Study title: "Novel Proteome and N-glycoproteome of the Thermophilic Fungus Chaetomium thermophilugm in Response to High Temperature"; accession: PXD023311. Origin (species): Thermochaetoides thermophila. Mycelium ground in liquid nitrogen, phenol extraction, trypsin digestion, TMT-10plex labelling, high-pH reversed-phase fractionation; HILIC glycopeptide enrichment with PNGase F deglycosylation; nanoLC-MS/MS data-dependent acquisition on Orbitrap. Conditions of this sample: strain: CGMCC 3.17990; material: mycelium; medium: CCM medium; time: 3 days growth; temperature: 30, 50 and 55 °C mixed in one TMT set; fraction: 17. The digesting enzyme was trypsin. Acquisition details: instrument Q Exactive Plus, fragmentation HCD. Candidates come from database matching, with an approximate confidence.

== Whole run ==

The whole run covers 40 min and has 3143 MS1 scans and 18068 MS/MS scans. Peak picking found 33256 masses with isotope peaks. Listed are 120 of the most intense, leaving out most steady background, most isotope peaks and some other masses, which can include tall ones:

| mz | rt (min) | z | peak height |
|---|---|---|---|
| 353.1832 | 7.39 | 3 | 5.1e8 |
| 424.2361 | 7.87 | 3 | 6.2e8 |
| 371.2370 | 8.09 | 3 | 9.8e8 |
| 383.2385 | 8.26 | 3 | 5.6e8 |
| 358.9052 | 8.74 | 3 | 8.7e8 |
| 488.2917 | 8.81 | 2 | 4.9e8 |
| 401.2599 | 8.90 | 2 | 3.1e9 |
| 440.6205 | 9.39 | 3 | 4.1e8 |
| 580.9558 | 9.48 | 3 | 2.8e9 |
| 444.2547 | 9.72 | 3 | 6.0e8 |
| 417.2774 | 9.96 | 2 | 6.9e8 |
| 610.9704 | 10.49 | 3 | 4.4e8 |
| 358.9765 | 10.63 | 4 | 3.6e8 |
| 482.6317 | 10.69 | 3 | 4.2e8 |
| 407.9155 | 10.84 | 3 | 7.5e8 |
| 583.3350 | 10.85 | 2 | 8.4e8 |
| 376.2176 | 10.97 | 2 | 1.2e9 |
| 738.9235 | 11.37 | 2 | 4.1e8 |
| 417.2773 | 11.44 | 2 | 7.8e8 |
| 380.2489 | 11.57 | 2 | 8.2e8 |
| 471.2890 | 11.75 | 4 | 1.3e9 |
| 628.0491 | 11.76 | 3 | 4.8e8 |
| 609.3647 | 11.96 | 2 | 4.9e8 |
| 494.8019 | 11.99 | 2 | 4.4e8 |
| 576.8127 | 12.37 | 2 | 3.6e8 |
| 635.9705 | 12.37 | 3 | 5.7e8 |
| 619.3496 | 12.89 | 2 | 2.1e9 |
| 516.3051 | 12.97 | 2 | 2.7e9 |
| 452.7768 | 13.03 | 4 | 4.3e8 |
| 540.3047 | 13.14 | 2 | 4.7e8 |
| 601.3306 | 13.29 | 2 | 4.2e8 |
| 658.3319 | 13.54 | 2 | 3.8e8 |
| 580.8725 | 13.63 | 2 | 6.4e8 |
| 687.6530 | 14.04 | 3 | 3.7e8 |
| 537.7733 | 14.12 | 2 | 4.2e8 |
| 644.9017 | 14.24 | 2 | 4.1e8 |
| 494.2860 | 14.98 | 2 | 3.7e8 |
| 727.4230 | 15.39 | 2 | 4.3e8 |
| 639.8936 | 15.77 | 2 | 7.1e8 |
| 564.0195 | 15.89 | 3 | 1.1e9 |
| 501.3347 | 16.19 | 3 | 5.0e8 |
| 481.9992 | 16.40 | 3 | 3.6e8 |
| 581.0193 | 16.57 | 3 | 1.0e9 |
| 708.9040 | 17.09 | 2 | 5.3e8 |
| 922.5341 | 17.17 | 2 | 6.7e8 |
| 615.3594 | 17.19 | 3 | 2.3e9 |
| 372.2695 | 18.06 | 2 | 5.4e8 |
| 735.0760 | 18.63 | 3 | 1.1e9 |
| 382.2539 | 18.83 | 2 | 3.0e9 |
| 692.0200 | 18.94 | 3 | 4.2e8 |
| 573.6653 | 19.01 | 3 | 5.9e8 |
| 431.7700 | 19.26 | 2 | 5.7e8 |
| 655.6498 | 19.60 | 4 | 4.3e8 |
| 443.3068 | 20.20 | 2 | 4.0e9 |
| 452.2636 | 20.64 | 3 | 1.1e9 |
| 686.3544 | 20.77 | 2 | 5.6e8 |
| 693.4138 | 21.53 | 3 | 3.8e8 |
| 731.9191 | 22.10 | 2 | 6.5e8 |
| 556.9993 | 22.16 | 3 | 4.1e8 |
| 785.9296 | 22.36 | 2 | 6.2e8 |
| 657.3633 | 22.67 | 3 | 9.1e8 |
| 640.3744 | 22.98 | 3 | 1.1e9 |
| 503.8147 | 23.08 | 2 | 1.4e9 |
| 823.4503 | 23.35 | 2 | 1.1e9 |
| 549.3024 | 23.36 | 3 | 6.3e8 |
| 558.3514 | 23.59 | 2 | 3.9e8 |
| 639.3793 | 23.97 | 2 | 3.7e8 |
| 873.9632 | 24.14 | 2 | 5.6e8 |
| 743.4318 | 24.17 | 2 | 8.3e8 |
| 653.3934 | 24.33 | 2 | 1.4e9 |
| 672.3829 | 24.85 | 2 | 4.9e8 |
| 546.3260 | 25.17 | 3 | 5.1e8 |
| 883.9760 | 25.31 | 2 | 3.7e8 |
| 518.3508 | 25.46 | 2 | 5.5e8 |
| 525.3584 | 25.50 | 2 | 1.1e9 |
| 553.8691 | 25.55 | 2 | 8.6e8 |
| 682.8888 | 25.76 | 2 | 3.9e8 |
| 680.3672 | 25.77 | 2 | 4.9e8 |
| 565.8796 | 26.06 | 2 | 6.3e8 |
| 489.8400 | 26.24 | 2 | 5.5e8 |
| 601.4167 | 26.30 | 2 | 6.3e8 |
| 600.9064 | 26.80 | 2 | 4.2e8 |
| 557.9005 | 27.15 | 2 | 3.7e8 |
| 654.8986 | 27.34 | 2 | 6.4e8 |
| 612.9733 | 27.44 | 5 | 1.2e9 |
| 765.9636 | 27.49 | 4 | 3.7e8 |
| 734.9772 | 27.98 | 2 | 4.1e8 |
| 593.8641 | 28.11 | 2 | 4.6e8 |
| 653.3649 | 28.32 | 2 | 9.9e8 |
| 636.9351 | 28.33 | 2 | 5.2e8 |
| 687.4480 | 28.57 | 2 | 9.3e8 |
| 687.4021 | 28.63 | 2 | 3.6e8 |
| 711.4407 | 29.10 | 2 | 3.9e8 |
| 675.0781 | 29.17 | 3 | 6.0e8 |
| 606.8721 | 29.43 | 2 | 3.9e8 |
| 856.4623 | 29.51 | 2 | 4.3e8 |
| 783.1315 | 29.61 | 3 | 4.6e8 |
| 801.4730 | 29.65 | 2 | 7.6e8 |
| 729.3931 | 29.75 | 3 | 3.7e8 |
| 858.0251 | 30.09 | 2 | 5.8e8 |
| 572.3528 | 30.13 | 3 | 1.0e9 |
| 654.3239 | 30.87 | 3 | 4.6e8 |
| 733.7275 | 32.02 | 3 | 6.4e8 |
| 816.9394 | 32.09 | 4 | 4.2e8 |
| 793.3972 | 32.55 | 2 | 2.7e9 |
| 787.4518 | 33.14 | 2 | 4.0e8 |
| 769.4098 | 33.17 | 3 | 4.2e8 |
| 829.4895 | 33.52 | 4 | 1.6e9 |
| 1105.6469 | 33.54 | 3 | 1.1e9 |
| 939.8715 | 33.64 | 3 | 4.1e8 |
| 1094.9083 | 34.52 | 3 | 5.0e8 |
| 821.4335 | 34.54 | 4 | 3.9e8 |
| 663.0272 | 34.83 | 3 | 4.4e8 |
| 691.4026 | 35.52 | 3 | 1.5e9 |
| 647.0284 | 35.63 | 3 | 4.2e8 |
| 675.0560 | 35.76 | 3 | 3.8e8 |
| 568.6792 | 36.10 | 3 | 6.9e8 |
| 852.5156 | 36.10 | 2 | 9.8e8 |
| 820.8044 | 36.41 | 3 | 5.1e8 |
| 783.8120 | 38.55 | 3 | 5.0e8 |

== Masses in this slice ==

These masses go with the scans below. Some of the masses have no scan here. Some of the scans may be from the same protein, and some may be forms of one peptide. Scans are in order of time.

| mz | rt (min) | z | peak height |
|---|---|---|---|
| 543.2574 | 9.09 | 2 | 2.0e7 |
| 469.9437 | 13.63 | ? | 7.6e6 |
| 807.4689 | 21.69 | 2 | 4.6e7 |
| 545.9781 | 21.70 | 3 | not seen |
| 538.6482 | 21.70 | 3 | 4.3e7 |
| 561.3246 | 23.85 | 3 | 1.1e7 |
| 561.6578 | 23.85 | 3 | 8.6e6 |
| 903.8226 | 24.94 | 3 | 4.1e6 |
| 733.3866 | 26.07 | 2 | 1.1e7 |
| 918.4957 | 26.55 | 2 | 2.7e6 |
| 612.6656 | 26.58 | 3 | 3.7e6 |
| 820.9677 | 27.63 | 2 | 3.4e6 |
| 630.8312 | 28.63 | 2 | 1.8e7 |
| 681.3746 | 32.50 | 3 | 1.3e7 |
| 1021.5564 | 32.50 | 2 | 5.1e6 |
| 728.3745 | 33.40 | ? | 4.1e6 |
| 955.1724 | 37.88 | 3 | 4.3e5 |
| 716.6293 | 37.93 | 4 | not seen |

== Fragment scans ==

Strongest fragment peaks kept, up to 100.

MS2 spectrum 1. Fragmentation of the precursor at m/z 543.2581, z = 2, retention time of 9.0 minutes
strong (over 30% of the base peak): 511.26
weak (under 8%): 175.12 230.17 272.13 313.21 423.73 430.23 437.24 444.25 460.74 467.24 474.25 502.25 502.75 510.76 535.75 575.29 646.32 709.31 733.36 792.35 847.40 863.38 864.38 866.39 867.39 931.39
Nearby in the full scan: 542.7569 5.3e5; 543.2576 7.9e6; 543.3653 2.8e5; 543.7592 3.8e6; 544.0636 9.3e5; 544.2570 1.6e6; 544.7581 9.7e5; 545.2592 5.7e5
Peak assignments:
175.12	y_1
230.17	whole tag
272.13	y_2-NH3
444.25	b_2-CH4SO
511.26	p-CH4SO++
575.29	b_3-CH4SO
646.32	b_4-CH4SO
709.31	y_6
733.36	b_5-CH4SO
847.40	b_6-CH4SO
Best match: [TMT6plex]-M[Oxidation]MMASNR, probable
Protein: Translocon Sec61/SecY plug domain-containing protein (CTHT_0069570, G0SHC8, Chaetomium thermophilum)

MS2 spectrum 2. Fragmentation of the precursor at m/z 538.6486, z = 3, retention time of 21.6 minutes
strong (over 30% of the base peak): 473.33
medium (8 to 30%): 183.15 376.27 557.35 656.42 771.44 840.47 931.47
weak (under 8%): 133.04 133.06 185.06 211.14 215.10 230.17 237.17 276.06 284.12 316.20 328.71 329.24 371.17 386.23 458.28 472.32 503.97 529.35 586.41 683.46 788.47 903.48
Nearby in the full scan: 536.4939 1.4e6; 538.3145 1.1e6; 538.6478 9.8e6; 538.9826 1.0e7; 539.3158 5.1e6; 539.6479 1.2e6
Peak assignments:
133.04	immonium C(cam)
183.15	PI-CO internal
211.14	PI internal
215.10	VD internal
230.17	whole tag
237.17	y_2++
276.06	DC[Carbamidomethyl] internal
329.24	b_1
371.17	C[Carbamidomethyl]PI internal
376.27	y_1
386.23	y_8+++
458.28	b_2
473.33	y_2
529.35	a_3
557.35	b_3
586.41	y_3
656.42	b_4
683.46	y_4
771.44	b_5
903.48	a_6
931.47	b_6
Best match: [TMT6plex]-VEVVDC[Carbamidomethyl]PIPK[TMT6plex], secure
Protein: D-xylose 1-dehydrogenase (NADP(+), D-xylono-1,5-lactone-forming) (CTHT_0008410, G0S017, Chaetomium thermophilum)

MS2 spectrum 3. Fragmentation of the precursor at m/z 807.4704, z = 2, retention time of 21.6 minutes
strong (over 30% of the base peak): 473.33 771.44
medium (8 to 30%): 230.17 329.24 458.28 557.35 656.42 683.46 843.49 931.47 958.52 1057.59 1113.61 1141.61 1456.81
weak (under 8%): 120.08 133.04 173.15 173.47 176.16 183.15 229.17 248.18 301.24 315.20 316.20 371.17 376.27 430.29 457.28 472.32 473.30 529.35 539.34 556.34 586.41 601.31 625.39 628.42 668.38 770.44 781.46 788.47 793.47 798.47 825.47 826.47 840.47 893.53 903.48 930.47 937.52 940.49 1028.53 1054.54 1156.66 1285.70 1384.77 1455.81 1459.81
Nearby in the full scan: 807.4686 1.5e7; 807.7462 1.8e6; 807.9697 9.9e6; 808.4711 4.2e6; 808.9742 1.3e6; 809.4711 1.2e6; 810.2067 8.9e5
Same neutral mass as scan 2, in a different charge state and at about the same time. The peaks in common include that scan's b_3, b_4, b_5, b_6, y_1, y_2, y_3 and y_4.
Peak assignments:
133.04	immonium C(cam)
230.17	whole tag
301.24	a_1
329.24	b_1
371.17	C[Carbamidomethyl]PI internal
376.27	y_1
430.29	a_2
458.28	b_2
473.33	y_2
529.35	a_3
539.34	b_3-H2O
557.35	b_3
586.41	y_3
628.42	a_4
656.42	b_4
683.46	y_4
771.44	b_5
798.47	p-H2O++
826.47	y_5-NH3
843.49	y_5
903.48	a_6
931.47	b_6
958.52	y_6
1028.53	b_7
1057.59	y_7
1113.61	a_8
1141.61	b_8
1156.66	y_8
1285.70	y_9
Best match: [TMT6plex]-VEVVDC[Carbamidomethyl]PIPK[TMT6plex], secure
Protein: D-xylose 1-dehydrogenase (NADP(+), D-xylono-1,5-lactone-forming) (CTHT_0008410, G0S017, Chaetomium thermophilum)

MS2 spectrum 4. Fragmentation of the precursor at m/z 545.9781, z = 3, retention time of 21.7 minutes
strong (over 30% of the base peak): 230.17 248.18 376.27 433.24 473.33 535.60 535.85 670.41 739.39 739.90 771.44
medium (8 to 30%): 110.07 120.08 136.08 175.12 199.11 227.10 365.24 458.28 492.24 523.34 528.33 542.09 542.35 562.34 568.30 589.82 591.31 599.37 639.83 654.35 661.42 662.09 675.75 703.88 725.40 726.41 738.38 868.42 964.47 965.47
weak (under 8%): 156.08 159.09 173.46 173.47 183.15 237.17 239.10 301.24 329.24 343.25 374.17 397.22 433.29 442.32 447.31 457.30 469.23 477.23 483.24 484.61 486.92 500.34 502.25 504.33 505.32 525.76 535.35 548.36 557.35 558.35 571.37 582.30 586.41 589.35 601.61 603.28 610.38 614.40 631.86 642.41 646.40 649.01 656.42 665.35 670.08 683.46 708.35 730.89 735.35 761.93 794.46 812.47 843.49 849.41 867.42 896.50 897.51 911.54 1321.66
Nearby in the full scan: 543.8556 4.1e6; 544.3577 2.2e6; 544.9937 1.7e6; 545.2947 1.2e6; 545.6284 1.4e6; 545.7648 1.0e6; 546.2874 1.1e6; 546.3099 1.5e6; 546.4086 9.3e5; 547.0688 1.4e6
Peak assignments:
230.17	whole tag
237.17	y_2++
301.24	a_1
329.24	b_1
376.27	y_1
458.28	b_2
473.33	y_2
557.35	b_3
586.41	y_3
589.82	y_8++
654.35	y_9++
656.42	b_4
683.46	y_4
843.49	y_5
Best match: [TMT6plex]-VEVVDC[Carbamidomethyl]PIPK[TMT6plex], carrying a sodium ion in place of a proton (+21.982 Da) at an undetermined site, uncertain
Protein: D-xylose 1-dehydrogenase (NADP(+), D-xylono-1,5-lactone-forming) (CTHT_0008410, G0S017, Chaetomium thermophilum), if the peptide is right

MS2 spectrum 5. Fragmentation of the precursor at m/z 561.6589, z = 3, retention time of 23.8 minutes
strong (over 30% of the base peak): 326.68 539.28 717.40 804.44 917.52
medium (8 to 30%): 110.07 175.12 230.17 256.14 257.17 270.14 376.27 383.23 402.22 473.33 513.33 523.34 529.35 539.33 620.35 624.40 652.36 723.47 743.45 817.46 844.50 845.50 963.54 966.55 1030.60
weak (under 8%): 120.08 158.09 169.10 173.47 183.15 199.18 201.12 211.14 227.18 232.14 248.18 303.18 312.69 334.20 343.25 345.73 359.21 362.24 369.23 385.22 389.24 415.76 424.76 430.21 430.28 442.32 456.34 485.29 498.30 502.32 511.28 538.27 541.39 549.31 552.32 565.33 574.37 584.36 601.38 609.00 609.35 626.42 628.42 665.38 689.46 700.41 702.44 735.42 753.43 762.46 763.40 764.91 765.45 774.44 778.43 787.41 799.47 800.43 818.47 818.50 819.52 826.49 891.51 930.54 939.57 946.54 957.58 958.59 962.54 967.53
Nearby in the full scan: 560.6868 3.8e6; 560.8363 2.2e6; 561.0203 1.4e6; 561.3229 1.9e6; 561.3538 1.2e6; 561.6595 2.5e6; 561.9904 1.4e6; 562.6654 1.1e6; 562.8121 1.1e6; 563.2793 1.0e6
Peak assignments:
110.07	immonium H
120.08	immonium F
158.09	y_1-NH3
169.10	PA internal
175.12	y_1
199.18	II-CO internal
201.12	IS internal
227.18	II internal
230.17	whole tag
270.14	b_3++
326.68	b_4++
359.21	y_6++
383.23	b_5++
385.22	y_3-NH3
402.22	b_2
430.21	PAFN internal
511.28	a_3
539.28	b_3
549.31	y_4
620.35	y_5
652.36	b_4
717.40	y_6
765.45	b_5
787.41	y_7-NH3
804.44	y_7
917.52	y_8
1030.60	y_9
Best match: [TMT6plex]-GDHIIISPAFNIR at M+1, secure
Protein: Aminotransferase-like protein (CTHT_0034100, G0S642, Chaetomium thermophilum)

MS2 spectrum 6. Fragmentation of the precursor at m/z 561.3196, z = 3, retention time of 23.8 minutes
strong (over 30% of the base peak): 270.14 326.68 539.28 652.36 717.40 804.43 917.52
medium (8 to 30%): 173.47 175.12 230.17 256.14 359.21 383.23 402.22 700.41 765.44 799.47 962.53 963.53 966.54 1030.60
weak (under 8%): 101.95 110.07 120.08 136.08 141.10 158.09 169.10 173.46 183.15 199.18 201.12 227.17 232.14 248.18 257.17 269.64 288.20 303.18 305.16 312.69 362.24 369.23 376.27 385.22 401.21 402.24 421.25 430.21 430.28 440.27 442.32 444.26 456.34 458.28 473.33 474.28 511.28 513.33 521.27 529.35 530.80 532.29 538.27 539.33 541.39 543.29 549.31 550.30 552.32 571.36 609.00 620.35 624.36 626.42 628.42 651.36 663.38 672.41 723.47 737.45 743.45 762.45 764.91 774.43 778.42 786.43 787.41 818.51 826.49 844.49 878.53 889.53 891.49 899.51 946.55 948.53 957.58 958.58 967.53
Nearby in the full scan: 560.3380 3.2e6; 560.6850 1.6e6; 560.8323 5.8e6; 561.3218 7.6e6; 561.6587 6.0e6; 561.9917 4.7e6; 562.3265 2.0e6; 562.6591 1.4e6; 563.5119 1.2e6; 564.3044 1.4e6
Peak assignments:
110.07	immonium H
120.08	immonium F
141.10	PA-CO internal
158.09	y_1-NH3
169.10	PA internal
175.12	y_1
199.18	II-CO internal
201.12	IS internal
227.17	II internal
230.17	whole tag
270.14	b_3++
288.20	y_2
326.68	b_4++
359.21	y_6++
383.23	b_5++
385.22	y_3-NH3
402.22	b_2
402.24	y_3
430.21	PAFN internal
474.28	b_7-H2O++
511.28	a_3
521.27	b_3-H2O
532.29	y_4-NH3
539.28	b_3
543.29	PAFNI internal
549.31	y_4
620.35	y_5
624.36	a_4
652.36	b_4
717.40	y_6
737.45	a_5
765.44	b_5
786.43	y_7-H2O
787.41	y_7-NH3
804.43	y_7
878.53	b_6
899.51	y_8-H2O
917.52	y_8
1030.60	y_9
Best match: [TMT6plex]-GDHIIISPAFNIR, probable
Protein: Aminotransferase-like protein (CTHT_0034100, G0S642, Chaetomium thermophilum)
Likely interfering peptide: [TMT6plex]-SLVVDTLPIHK[TMT6plex] [z=3] - y_1 376.27, b_2 430.28, y_2 513.33, b_3 529.35, y_3 626.42, b_4 628.42, y_4 723.47, b_5 743.45, b_6 844.49, b_7 957.58

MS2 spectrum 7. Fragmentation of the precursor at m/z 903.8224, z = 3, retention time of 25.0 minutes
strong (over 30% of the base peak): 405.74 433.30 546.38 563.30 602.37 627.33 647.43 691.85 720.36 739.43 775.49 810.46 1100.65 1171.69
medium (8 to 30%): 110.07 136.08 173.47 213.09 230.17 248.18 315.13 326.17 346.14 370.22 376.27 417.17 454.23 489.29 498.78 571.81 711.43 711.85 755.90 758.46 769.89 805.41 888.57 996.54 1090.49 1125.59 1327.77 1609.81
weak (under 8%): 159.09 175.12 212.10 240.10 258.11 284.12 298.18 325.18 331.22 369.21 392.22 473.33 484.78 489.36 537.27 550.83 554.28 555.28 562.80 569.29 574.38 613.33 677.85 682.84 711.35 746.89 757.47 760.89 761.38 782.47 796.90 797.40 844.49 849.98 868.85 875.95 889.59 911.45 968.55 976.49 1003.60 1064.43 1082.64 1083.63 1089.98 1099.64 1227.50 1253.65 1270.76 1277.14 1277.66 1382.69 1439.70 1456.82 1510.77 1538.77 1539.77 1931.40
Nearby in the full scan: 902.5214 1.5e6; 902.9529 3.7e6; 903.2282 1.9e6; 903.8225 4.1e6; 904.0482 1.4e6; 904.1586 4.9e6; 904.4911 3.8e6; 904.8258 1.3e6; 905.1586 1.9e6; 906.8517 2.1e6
Peak assignments:
110.07	immonium H
159.09	immonium W
213.09	PD internal
230.17	whole tag
240.10	EQ-H2O internal
258.11	EQ internal
284.12	APD internal
315.13	QEG internal
325.18	GVAP internal
326.17	PDI internal
331.22	b_1
370.22	b_5++
376.27	y_1
405.74	b_6++
433.30	y_2
454.23	PDIQ internal
489.29	b_3
498.78	b_7++
546.38	y_3
550.83	y_8++
555.28	PDIQT internal
563.30	b_8++
574.38	a_4
602.37	b_4
627.33	b_9++
647.43	y_4
682.84	b_10-H2O++
691.85	b_10++
711.35	b_11-H2O++
711.43	a_5
711.85	b_11-NH3++
720.36	b_11++
739.43	b_5
757.47	y_5-H2O
758.46	y_5-NH3
760.89	b_12-H2O++
761.38	b_12-NH3++
769.89	b_12++
775.49	y_5
782.47	a_6
796.90	b_13-NH3++
797.40	b_13-NH3++ iso1
805.41	b_13++
810.46	b_6
888.57	y_6
911.45	b_15++
968.55	a_7
996.54	b_7
1003.60	y_7
1082.64	y_8-H2O
1083.63	y_8-NH3
1100.65	y_8
1125.59	b_8
1171.69	y_9
1253.65	b_9
1270.76	y_10
1327.77	y_11
1382.69	b_10
1439.70	b_11
1456.82	y_12
1510.77	a_12
1538.77	b_12
1539.77	b_12 iso1
1609.81	b_13
Best match: [TMT6plex]-TGTLHAWEQEGVAPDIQTIGK[TMT6plex], secure
Protein: Aminotransferase-like protein (CTHT_0034100, G0S642, Chaetomium thermophilum)

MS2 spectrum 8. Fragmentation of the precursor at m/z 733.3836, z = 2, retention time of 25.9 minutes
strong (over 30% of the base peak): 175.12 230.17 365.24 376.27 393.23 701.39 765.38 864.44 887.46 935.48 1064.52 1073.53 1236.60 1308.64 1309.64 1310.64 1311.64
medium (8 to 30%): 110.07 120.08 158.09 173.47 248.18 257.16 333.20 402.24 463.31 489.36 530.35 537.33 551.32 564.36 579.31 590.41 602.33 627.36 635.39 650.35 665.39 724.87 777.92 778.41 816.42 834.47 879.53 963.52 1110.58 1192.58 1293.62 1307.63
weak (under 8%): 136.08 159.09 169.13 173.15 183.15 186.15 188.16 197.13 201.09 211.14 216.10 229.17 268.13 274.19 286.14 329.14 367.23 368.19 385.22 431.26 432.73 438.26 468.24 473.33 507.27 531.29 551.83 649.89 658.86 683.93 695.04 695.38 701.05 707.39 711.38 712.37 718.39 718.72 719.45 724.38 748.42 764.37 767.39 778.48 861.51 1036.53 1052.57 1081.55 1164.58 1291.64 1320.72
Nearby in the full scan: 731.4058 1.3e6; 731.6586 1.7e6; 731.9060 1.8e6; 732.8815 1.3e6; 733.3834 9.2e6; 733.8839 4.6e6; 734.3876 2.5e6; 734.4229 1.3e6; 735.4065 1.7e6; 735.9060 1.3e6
Peak assignments:
136.08	immonium Y
158.09	y_1-NH3
159.09	immonium W
175.12	y_1
201.09	AE internal
230.17	whole tag
257.16	y_2-NH3
274.19	y_2
286.14	ADV internal
329.14	AEQ internal
365.24	a_1
385.22	y_3-NH3
393.23	b_1
402.24	y_3
531.29	y_4
551.32	a_2
579.31	b_2
602.33	y_5
650.35	b_3
701.39	y_6
724.38	p-H2O++
724.87	p-NH3++
765.38	b_4
816.42	y_7
864.44	b_5
887.46	y_8
935.48	b_6
1036.53	a_7
1064.52	b_7
1073.53	y_9
1164.58	a_8
1192.58	b_8
1291.64	b_9
Best match: [TMT6plex]-YWADVAEQVR, secure
Protein: Lysophospholipase (CTHT_0060680, G0SF37, Chaetomium thermophilum)

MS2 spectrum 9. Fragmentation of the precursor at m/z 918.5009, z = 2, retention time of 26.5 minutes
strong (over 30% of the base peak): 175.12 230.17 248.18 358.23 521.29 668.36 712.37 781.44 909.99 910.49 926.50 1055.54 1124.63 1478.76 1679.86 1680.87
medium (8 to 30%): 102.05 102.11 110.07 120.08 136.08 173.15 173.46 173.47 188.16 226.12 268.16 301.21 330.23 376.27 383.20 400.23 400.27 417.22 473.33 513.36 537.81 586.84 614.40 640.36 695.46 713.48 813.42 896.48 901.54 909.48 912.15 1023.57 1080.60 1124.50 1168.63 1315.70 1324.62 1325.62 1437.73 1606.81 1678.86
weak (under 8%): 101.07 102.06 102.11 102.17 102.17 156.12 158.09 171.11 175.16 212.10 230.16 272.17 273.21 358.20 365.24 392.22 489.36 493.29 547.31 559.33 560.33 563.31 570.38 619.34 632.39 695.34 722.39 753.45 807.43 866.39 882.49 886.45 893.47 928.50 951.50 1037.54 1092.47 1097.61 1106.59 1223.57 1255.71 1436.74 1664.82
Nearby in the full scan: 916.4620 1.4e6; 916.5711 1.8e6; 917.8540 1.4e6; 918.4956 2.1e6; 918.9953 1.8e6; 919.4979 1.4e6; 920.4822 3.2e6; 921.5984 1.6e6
Peak assignments:
101.07	immonium Q
102.05	immonium E
120.08	immonium F
136.08	immonium Y
158.09	y_1-NH3
175.12	y_1
226.12	QP internal
230.17	whole tag
330.23	a_1
358.23	b_1
383.20	y_3-NH3
400.23	y_3
493.29	a_2
521.29	b_2
640.36	a_3
668.36	b_3
695.34	y_6-NH3
712.37	y_6
753.45	a_4
781.44	b_4
813.42	y_7
882.49	a_5
909.48	p-H2O++
909.99	p-NH3++
910.49	b_5
926.50	y_8
1023.57	b_6
1037.54	y_9-H2O
1055.54	y_9
1124.63	b_7
1168.63	y_10
1315.70	y_11
1478.76	y_12
Best match: [TMT6plex]-QYFLELTPSQPQR, probable
Protein: Aminotransferase-like protein (CTHT_0034100, G0S642, Chaetomium thermophilum)
Likely interfering peptide: [TMT6plex]-AVITVPAYFNDNQR [z=2] - b_2 400.27, y_3 417.22, b_3 513.36, b_4 614.40, b_5 713.48, y_11 1324.62

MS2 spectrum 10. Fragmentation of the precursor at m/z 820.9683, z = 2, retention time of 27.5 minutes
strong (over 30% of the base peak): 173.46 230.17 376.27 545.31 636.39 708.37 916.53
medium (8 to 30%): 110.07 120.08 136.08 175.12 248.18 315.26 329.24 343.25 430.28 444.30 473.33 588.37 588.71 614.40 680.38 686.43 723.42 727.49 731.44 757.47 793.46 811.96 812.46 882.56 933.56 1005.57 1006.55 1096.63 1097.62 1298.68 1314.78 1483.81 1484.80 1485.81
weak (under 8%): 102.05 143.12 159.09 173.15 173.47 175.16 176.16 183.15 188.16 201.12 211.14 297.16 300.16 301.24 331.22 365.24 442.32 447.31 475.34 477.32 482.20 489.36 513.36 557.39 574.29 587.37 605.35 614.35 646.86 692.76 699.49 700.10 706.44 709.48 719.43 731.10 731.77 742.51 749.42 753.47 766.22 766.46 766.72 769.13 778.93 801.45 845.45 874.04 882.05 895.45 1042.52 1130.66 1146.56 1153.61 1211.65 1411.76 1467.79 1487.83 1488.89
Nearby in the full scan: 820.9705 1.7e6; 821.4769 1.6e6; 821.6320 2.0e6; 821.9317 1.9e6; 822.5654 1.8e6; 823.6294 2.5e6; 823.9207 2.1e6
Peak assignments:
136.08	immonium Y
230.17	whole tag
315.26	a_1
343.25	b_1
376.27	y_1
430.28	b_2
545.31	b_3
636.39	y_3
680.38	a_4
708.37	b_4
723.42	y_4
811.96	p-H2O++
812.46	p-NH3++
916.53	y_6-NH3
933.56	y_6
1096.63	y_7
1211.65	y_8
1298.68	y_9
Best match: [TMT6plex]-LSDYLPSPYK[TMT6plex], secure
Protein: quinol--cytochrome-c reductase (CTHT_0059510, G0SES2, Chaetomium thermophilum)

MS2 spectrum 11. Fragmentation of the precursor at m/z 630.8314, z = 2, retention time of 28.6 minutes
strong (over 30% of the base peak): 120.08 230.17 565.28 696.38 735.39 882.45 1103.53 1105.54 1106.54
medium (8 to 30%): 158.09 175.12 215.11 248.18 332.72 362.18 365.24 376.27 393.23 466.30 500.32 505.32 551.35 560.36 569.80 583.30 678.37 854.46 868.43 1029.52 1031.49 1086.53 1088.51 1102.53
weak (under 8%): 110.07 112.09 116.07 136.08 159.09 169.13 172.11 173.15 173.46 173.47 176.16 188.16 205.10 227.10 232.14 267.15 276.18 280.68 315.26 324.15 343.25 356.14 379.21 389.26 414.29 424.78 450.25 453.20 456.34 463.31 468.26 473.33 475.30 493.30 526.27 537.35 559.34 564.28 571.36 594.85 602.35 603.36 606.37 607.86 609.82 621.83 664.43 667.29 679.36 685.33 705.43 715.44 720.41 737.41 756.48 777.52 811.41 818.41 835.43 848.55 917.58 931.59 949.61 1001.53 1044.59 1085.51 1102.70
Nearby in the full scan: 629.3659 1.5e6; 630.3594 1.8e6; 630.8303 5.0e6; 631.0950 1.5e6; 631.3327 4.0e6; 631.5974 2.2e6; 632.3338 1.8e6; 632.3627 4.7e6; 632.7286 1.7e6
Peak assignments:
112.09	immonium R-NH3
120.08	immonium F
136.08	immonium Y
158.09	y_1-NH3
175.12	y_1
205.10	GF internal
215.11	y_2-NH3
230.17	whole tag
232.14	y_2
362.18	y_3-NH3
365.24	a_1
379.21	y_3
393.23	b_1
450.25	b_2
526.27	y_4
565.28	b_3
583.30	y_5
621.83	p-H2O++
678.37	b_4
679.36	y_6-NH3
696.38	y_6
735.39	b_5
811.41	y_7
854.46	a_6
868.43	y_8
882.45	b_6
1001.53	a_7
1029.52	b_7
Best match: [TMT6plex]-YGDLGFFGR, secure
Protein: Peptidyl-prolyl cis-trans isomerase (CTHT_0021760, G0S3M2, Chaetomium thermophilum)
Likely interfering peptide: [TMT6plex]-IAHLLATWPPEEVDNTEK[TMT6plex] [z=4] - y_1 376.27, b_2 414.29, y_2 505.32, b_3 551.35, y_3 606.37, b_4 664.43, y_4 720.41, b_5 777.52, y_5 835.43, b_6 848.55, b_7 949.61

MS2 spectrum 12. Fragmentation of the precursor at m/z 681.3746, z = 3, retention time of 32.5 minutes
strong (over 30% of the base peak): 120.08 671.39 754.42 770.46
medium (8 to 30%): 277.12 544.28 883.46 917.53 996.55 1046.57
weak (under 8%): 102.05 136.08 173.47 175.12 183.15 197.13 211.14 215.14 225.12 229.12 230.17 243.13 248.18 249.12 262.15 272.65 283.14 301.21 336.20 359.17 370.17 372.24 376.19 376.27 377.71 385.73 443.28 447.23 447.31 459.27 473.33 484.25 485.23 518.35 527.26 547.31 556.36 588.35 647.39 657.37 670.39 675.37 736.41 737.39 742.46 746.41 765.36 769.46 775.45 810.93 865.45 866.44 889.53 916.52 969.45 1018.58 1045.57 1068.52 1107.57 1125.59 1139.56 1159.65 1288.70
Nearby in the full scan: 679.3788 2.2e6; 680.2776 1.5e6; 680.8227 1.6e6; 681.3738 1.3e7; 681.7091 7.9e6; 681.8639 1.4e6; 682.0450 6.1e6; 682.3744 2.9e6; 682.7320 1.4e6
Peak assignments:
102.05	immonium E
120.08	immonium F
175.12	y_1
183.15	PL-CO internal
211.14	PL internal
215.14	EL-CO internal
225.12	EL-H2O internal
229.12	LD internal
230.17	whole tag
243.13	EL internal
249.12	FE-CO internal
262.15	y_2
272.65	y_5++
277.12	FE internal
283.14	PAN internal
301.21	b_1
359.17	y_3-NH3
370.17	PANS internal
372.24	b_2
376.19	y_3
377.71	y_7++
443.28	b_3
447.23	y_4
527.26	y_5-NH3
544.28	y_5
556.36	b_4
657.37	y_6
671.39	b_5
675.37	p-H2O+++
736.41	y_7-H2O
737.39	y_7-NH3
742.46	a_6
754.42	y_7
770.46	b_6
865.45	y_8-H2O
866.44	y_8-NH3
883.46	y_8
889.53	a_7
917.53	b_7
996.55	y_9
1018.58	a_8
1046.57	b_8
1107.57	y_10-H2O
1125.59	y_10
1159.65	b_9
1288.70	b_10
Best match: [TMT6plex]-AAALDVFELEPLPANSR, secure
Protein: D-isomer specific 2-hydroxyacid dehydrogenase NAD-binding domain-containing protein (CTHT_0073900, G0SHZ2, Chaetomium thermophilum)

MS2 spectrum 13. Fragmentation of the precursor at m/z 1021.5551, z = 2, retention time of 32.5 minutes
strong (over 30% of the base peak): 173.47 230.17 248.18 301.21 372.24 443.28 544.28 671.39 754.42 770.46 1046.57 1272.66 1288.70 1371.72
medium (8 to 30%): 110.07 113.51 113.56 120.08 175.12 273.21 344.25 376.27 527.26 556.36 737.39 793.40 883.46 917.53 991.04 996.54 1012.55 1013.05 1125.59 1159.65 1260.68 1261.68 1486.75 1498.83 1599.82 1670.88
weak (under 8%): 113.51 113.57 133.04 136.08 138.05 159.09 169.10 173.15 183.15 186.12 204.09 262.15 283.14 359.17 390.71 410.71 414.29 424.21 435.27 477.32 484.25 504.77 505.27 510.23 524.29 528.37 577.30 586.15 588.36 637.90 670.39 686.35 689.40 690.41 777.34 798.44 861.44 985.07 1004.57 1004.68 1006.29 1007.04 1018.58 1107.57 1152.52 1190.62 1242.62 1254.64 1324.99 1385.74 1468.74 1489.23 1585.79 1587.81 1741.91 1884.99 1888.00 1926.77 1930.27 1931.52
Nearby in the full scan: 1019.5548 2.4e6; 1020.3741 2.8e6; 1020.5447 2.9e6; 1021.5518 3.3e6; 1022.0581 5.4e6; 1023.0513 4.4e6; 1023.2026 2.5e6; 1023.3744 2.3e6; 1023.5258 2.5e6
The same neutral mass as scan 12, at another charge and at about the same time. Shared peaks include that scan's b_10, y_1, y_2, y_5, y_7, y_8, y_9 and y_10.
Peak assignments:
120.08	immonium F
169.10	PA internal
175.12	y_1
230.17	whole tag
262.15	y_2
273.21	a_1
283.14	PAN internal
301.21	b_1
344.25	a_2
359.17	y_3-NH3
372.24	b_2
443.28	b_3
527.26	y_5-NH3
528.37	a_4
544.28	y_5
556.36	b_4
671.39	b_5
737.39	y_7-NH3
754.42	y_7
770.46	b_6
883.46	y_8
917.53	b_7
996.54	y_9
1012.55	p-H2O++
1013.05	p-NH3++
1018.58	a_8
1046.57	b_8
1107.57	y_10-H2O
1125.59	y_10
1159.65	b_9
1254.64	y_11-H2O
1272.66	y_11
1288.70	b_10
1371.72	y_12
1385.74	b_11
1468.74	y_13-H2O
1486.75	y_13
1498.83	b_12
1599.82	y_14
1670.88	y_15
1741.91	y_16
Best match: [TMT6plex]-AAALDVFELEPLPANSR, secure
Protein: D-isomer specific 2-hydroxyacid dehydrogenase NAD-binding domain-containing protein (CTHT_0073900, G0SHZ2, Chaetomium thermophilum)

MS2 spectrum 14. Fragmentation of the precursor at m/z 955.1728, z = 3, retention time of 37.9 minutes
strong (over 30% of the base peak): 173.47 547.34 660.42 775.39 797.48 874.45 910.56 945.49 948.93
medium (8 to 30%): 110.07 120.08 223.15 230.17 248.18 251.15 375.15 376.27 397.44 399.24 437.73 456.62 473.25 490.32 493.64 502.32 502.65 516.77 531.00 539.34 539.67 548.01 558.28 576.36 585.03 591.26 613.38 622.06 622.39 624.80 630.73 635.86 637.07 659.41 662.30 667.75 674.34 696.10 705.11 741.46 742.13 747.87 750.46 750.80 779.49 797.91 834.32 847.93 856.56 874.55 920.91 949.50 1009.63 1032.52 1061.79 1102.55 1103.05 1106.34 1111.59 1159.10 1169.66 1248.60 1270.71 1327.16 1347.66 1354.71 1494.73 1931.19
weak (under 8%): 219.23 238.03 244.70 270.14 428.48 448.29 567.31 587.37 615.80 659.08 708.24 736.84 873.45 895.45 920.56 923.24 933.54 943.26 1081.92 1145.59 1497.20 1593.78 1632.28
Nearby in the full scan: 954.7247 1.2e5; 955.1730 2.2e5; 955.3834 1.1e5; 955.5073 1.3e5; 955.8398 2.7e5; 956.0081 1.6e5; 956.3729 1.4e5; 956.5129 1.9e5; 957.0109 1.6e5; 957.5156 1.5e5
Peak assignments:
110.07	immonium H
120.08	immonium F
223.15	LH-CO internal
230.17	whole tag
251.15	LH internal
375.15	ASTD internal
376.27	y_1
399.24	y_5++
490.32	y_2
547.34	y_3
591.26	b_3
635.86	y_9++
660.42	y_4
662.30	b_4
775.39	b_5
797.48	y_5
874.45	b_6
910.56	y_6
945.49	b_7
949.50	p-NH3+++
1009.63	y_7
1032.52	b_8
1102.55	b_18++
1103.05	b_18++ iso1
1159.10	b_19++
1169.66	y_8
1248.60	b_10
1270.71	y_9
1347.66	b_11
1494.73	b_12
Best match: [TMT6plex]-DMDALVASTDVFVTC[Carbamidomethyl]VLHIGNK[TMT6plex], secure
Protein: Putative cap-binding protein (CTHT_0061970, G0SE05, Chaetomium thermophilum)

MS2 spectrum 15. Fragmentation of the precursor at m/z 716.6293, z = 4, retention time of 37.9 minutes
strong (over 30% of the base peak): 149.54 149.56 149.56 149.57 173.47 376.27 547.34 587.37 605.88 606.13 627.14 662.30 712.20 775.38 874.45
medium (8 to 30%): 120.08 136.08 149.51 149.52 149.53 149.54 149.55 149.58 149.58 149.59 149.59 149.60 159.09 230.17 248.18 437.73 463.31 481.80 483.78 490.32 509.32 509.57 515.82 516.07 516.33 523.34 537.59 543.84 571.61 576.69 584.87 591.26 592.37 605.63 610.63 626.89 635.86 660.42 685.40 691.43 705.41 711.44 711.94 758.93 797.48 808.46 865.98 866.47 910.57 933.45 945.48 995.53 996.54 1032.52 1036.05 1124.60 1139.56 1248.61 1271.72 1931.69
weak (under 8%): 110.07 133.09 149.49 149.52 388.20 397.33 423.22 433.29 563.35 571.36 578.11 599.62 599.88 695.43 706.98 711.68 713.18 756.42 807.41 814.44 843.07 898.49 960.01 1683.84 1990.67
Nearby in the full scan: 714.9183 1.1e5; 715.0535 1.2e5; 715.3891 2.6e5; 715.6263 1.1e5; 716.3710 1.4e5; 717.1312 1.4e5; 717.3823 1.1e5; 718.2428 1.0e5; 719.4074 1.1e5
Same neutral mass as scan 14, in a different charge state and at about the same time. Shared peaks include that scan's b_10, y_1, y_2, y_3, y_4, y_5, y_6 and y_9++.
Peak assignments:
110.07	immonium H
120.08	immonium F
230.17	whole tag
376.27	y_1
490.32	y_2
547.34	y_3
591.26	b_3
635.86	y_9++
660.42	y_4
662.30	b_4
685.40	y_10++
758.93	y_11++
775.38	b_5
797.48	y_5
808.46	y_12++
865.98	y_13++
866.47	y_13++ iso1
874.45	b_6
910.57	y_6
945.48	b_7
960.01	y_15++
995.53	y_16++
1032.52	b_8
1036.05	y_17-H2O++
1248.61	b_10
Best match: [TMT6plex]-DMDALVASTDVFVTC[Carbamidomethyl]VLHIGNK[TMT6plex], secure
Protein: Putative cap-binding protein (CTHT_0061970, G0SE05, Chaetomium thermophilum)

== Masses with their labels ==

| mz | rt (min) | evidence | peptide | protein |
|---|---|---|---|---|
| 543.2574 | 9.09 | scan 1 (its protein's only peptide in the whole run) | [TMT6plex]-M[Oxidation]MMASNR | Translocon Sec61/SecY plug domain-containing protein (G0SHC8) (rests on one peptide) |
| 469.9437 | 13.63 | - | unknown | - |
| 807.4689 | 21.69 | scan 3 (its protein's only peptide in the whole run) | [TMT6plex]-VEVVDC[Carbamidomethyl]PIPK[TMT6plex] | D-xylose 1-dehydrogenase (NADP(+), D-xylono-1,5-lactone-forming) (G0S017) (rests on one peptide) |
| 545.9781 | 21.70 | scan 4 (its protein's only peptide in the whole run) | [TMT6plex]-VEVVDC[Carbamidomethyl]PIPK[TMT6plex] with a sodium ion in place of a proton (+21.982 Da) (unlocalised) (only a guess) | D-xylose 1-dehydrogenase (NADP(+), D-xylono-1,5-lactone-forming) (G0S017), if the peptide is right (rests on one peptide) |
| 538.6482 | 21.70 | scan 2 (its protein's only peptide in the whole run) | [TMT6plex]-VEVVDC[Carbamidomethyl]PIPK[TMT6plex] | D-xylose 1-dehydrogenase (NADP(+), D-xylono-1,5-lactone-forming) (G0S017) (rests on one peptide) |
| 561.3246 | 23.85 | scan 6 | [TMT6plex]-GDHIIISPAFNIR | Aminotransferase-like protein (G0S642) |
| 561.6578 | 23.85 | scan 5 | [TMT6plex]-GDHIIISPAFNIR at M+1 | Aminotransferase-like protein (G0S642) |
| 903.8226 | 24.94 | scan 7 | [TMT6plex]-TGTLHAWEQEGVAPDIQTIGK[TMT6plex] | Aminotransferase-like protein (G0S642) |
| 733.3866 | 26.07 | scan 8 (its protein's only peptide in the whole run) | [TMT6plex]-YWADVAEQVR | Lysophospholipase (G0SF37) (rests on one peptide) |
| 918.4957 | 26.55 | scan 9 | [TMT6plex]-QYFLELTPSQPQR | Aminotransferase-like protein (G0S642) |
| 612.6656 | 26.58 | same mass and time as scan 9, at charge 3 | [TMT6plex]-QYFLELTPSQPQR | Aminotransferase-like protein (G0S642) |
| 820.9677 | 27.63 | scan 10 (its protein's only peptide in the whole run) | [TMT6plex]-LSDYLPSPYK[TMT6plex] | quinol--cytochrome-c reductase (G0SES2) (rests on one peptide) |
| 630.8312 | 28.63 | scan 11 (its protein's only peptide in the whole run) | [TMT6plex]-YGDLGFFGR | Peptidyl-prolyl cis-trans isomerase (G0S3M2) (rests on one peptide) |
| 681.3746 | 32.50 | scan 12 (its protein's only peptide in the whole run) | [TMT6plex]-AAALDVFELEPLPANSR | D-isomer specific 2-hydroxyacid dehydrogenase NAD-binding domain-containing protein (G0SHZ2) (rests on one peptide) |
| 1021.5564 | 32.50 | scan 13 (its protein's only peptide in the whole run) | [TMT6plex]-AAALDVFELEPLPANSR | D-isomer specific 2-hydroxyacid dehydrogenase NAD-binding domain-containing protein (G0SHZ2) (rests on one peptide) |
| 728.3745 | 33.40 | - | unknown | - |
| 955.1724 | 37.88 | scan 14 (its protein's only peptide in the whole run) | [TMT6plex]-DMDALVASTDVFVTC[Carbamidomethyl]VLHIGNK[TMT6plex] | Putative cap-binding protein (G0SE05) (rests on one peptide) |
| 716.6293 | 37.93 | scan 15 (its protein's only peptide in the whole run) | [TMT6plex]-DMDALVASTDVFVTC[Carbamidomethyl]VLHIGNK[TMT6plex] | Putative cap-binding protein (G0SE05) (rests on one peptide) |

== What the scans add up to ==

- Scans 5, 6, 7 and 9: 3 peptides of Aminotransferase-like protein (CTHT_0034100, G0S642, Chaetomium thermophilum). These scans cover residues 134-146, 274-294 and 435-447 of its 472 residues.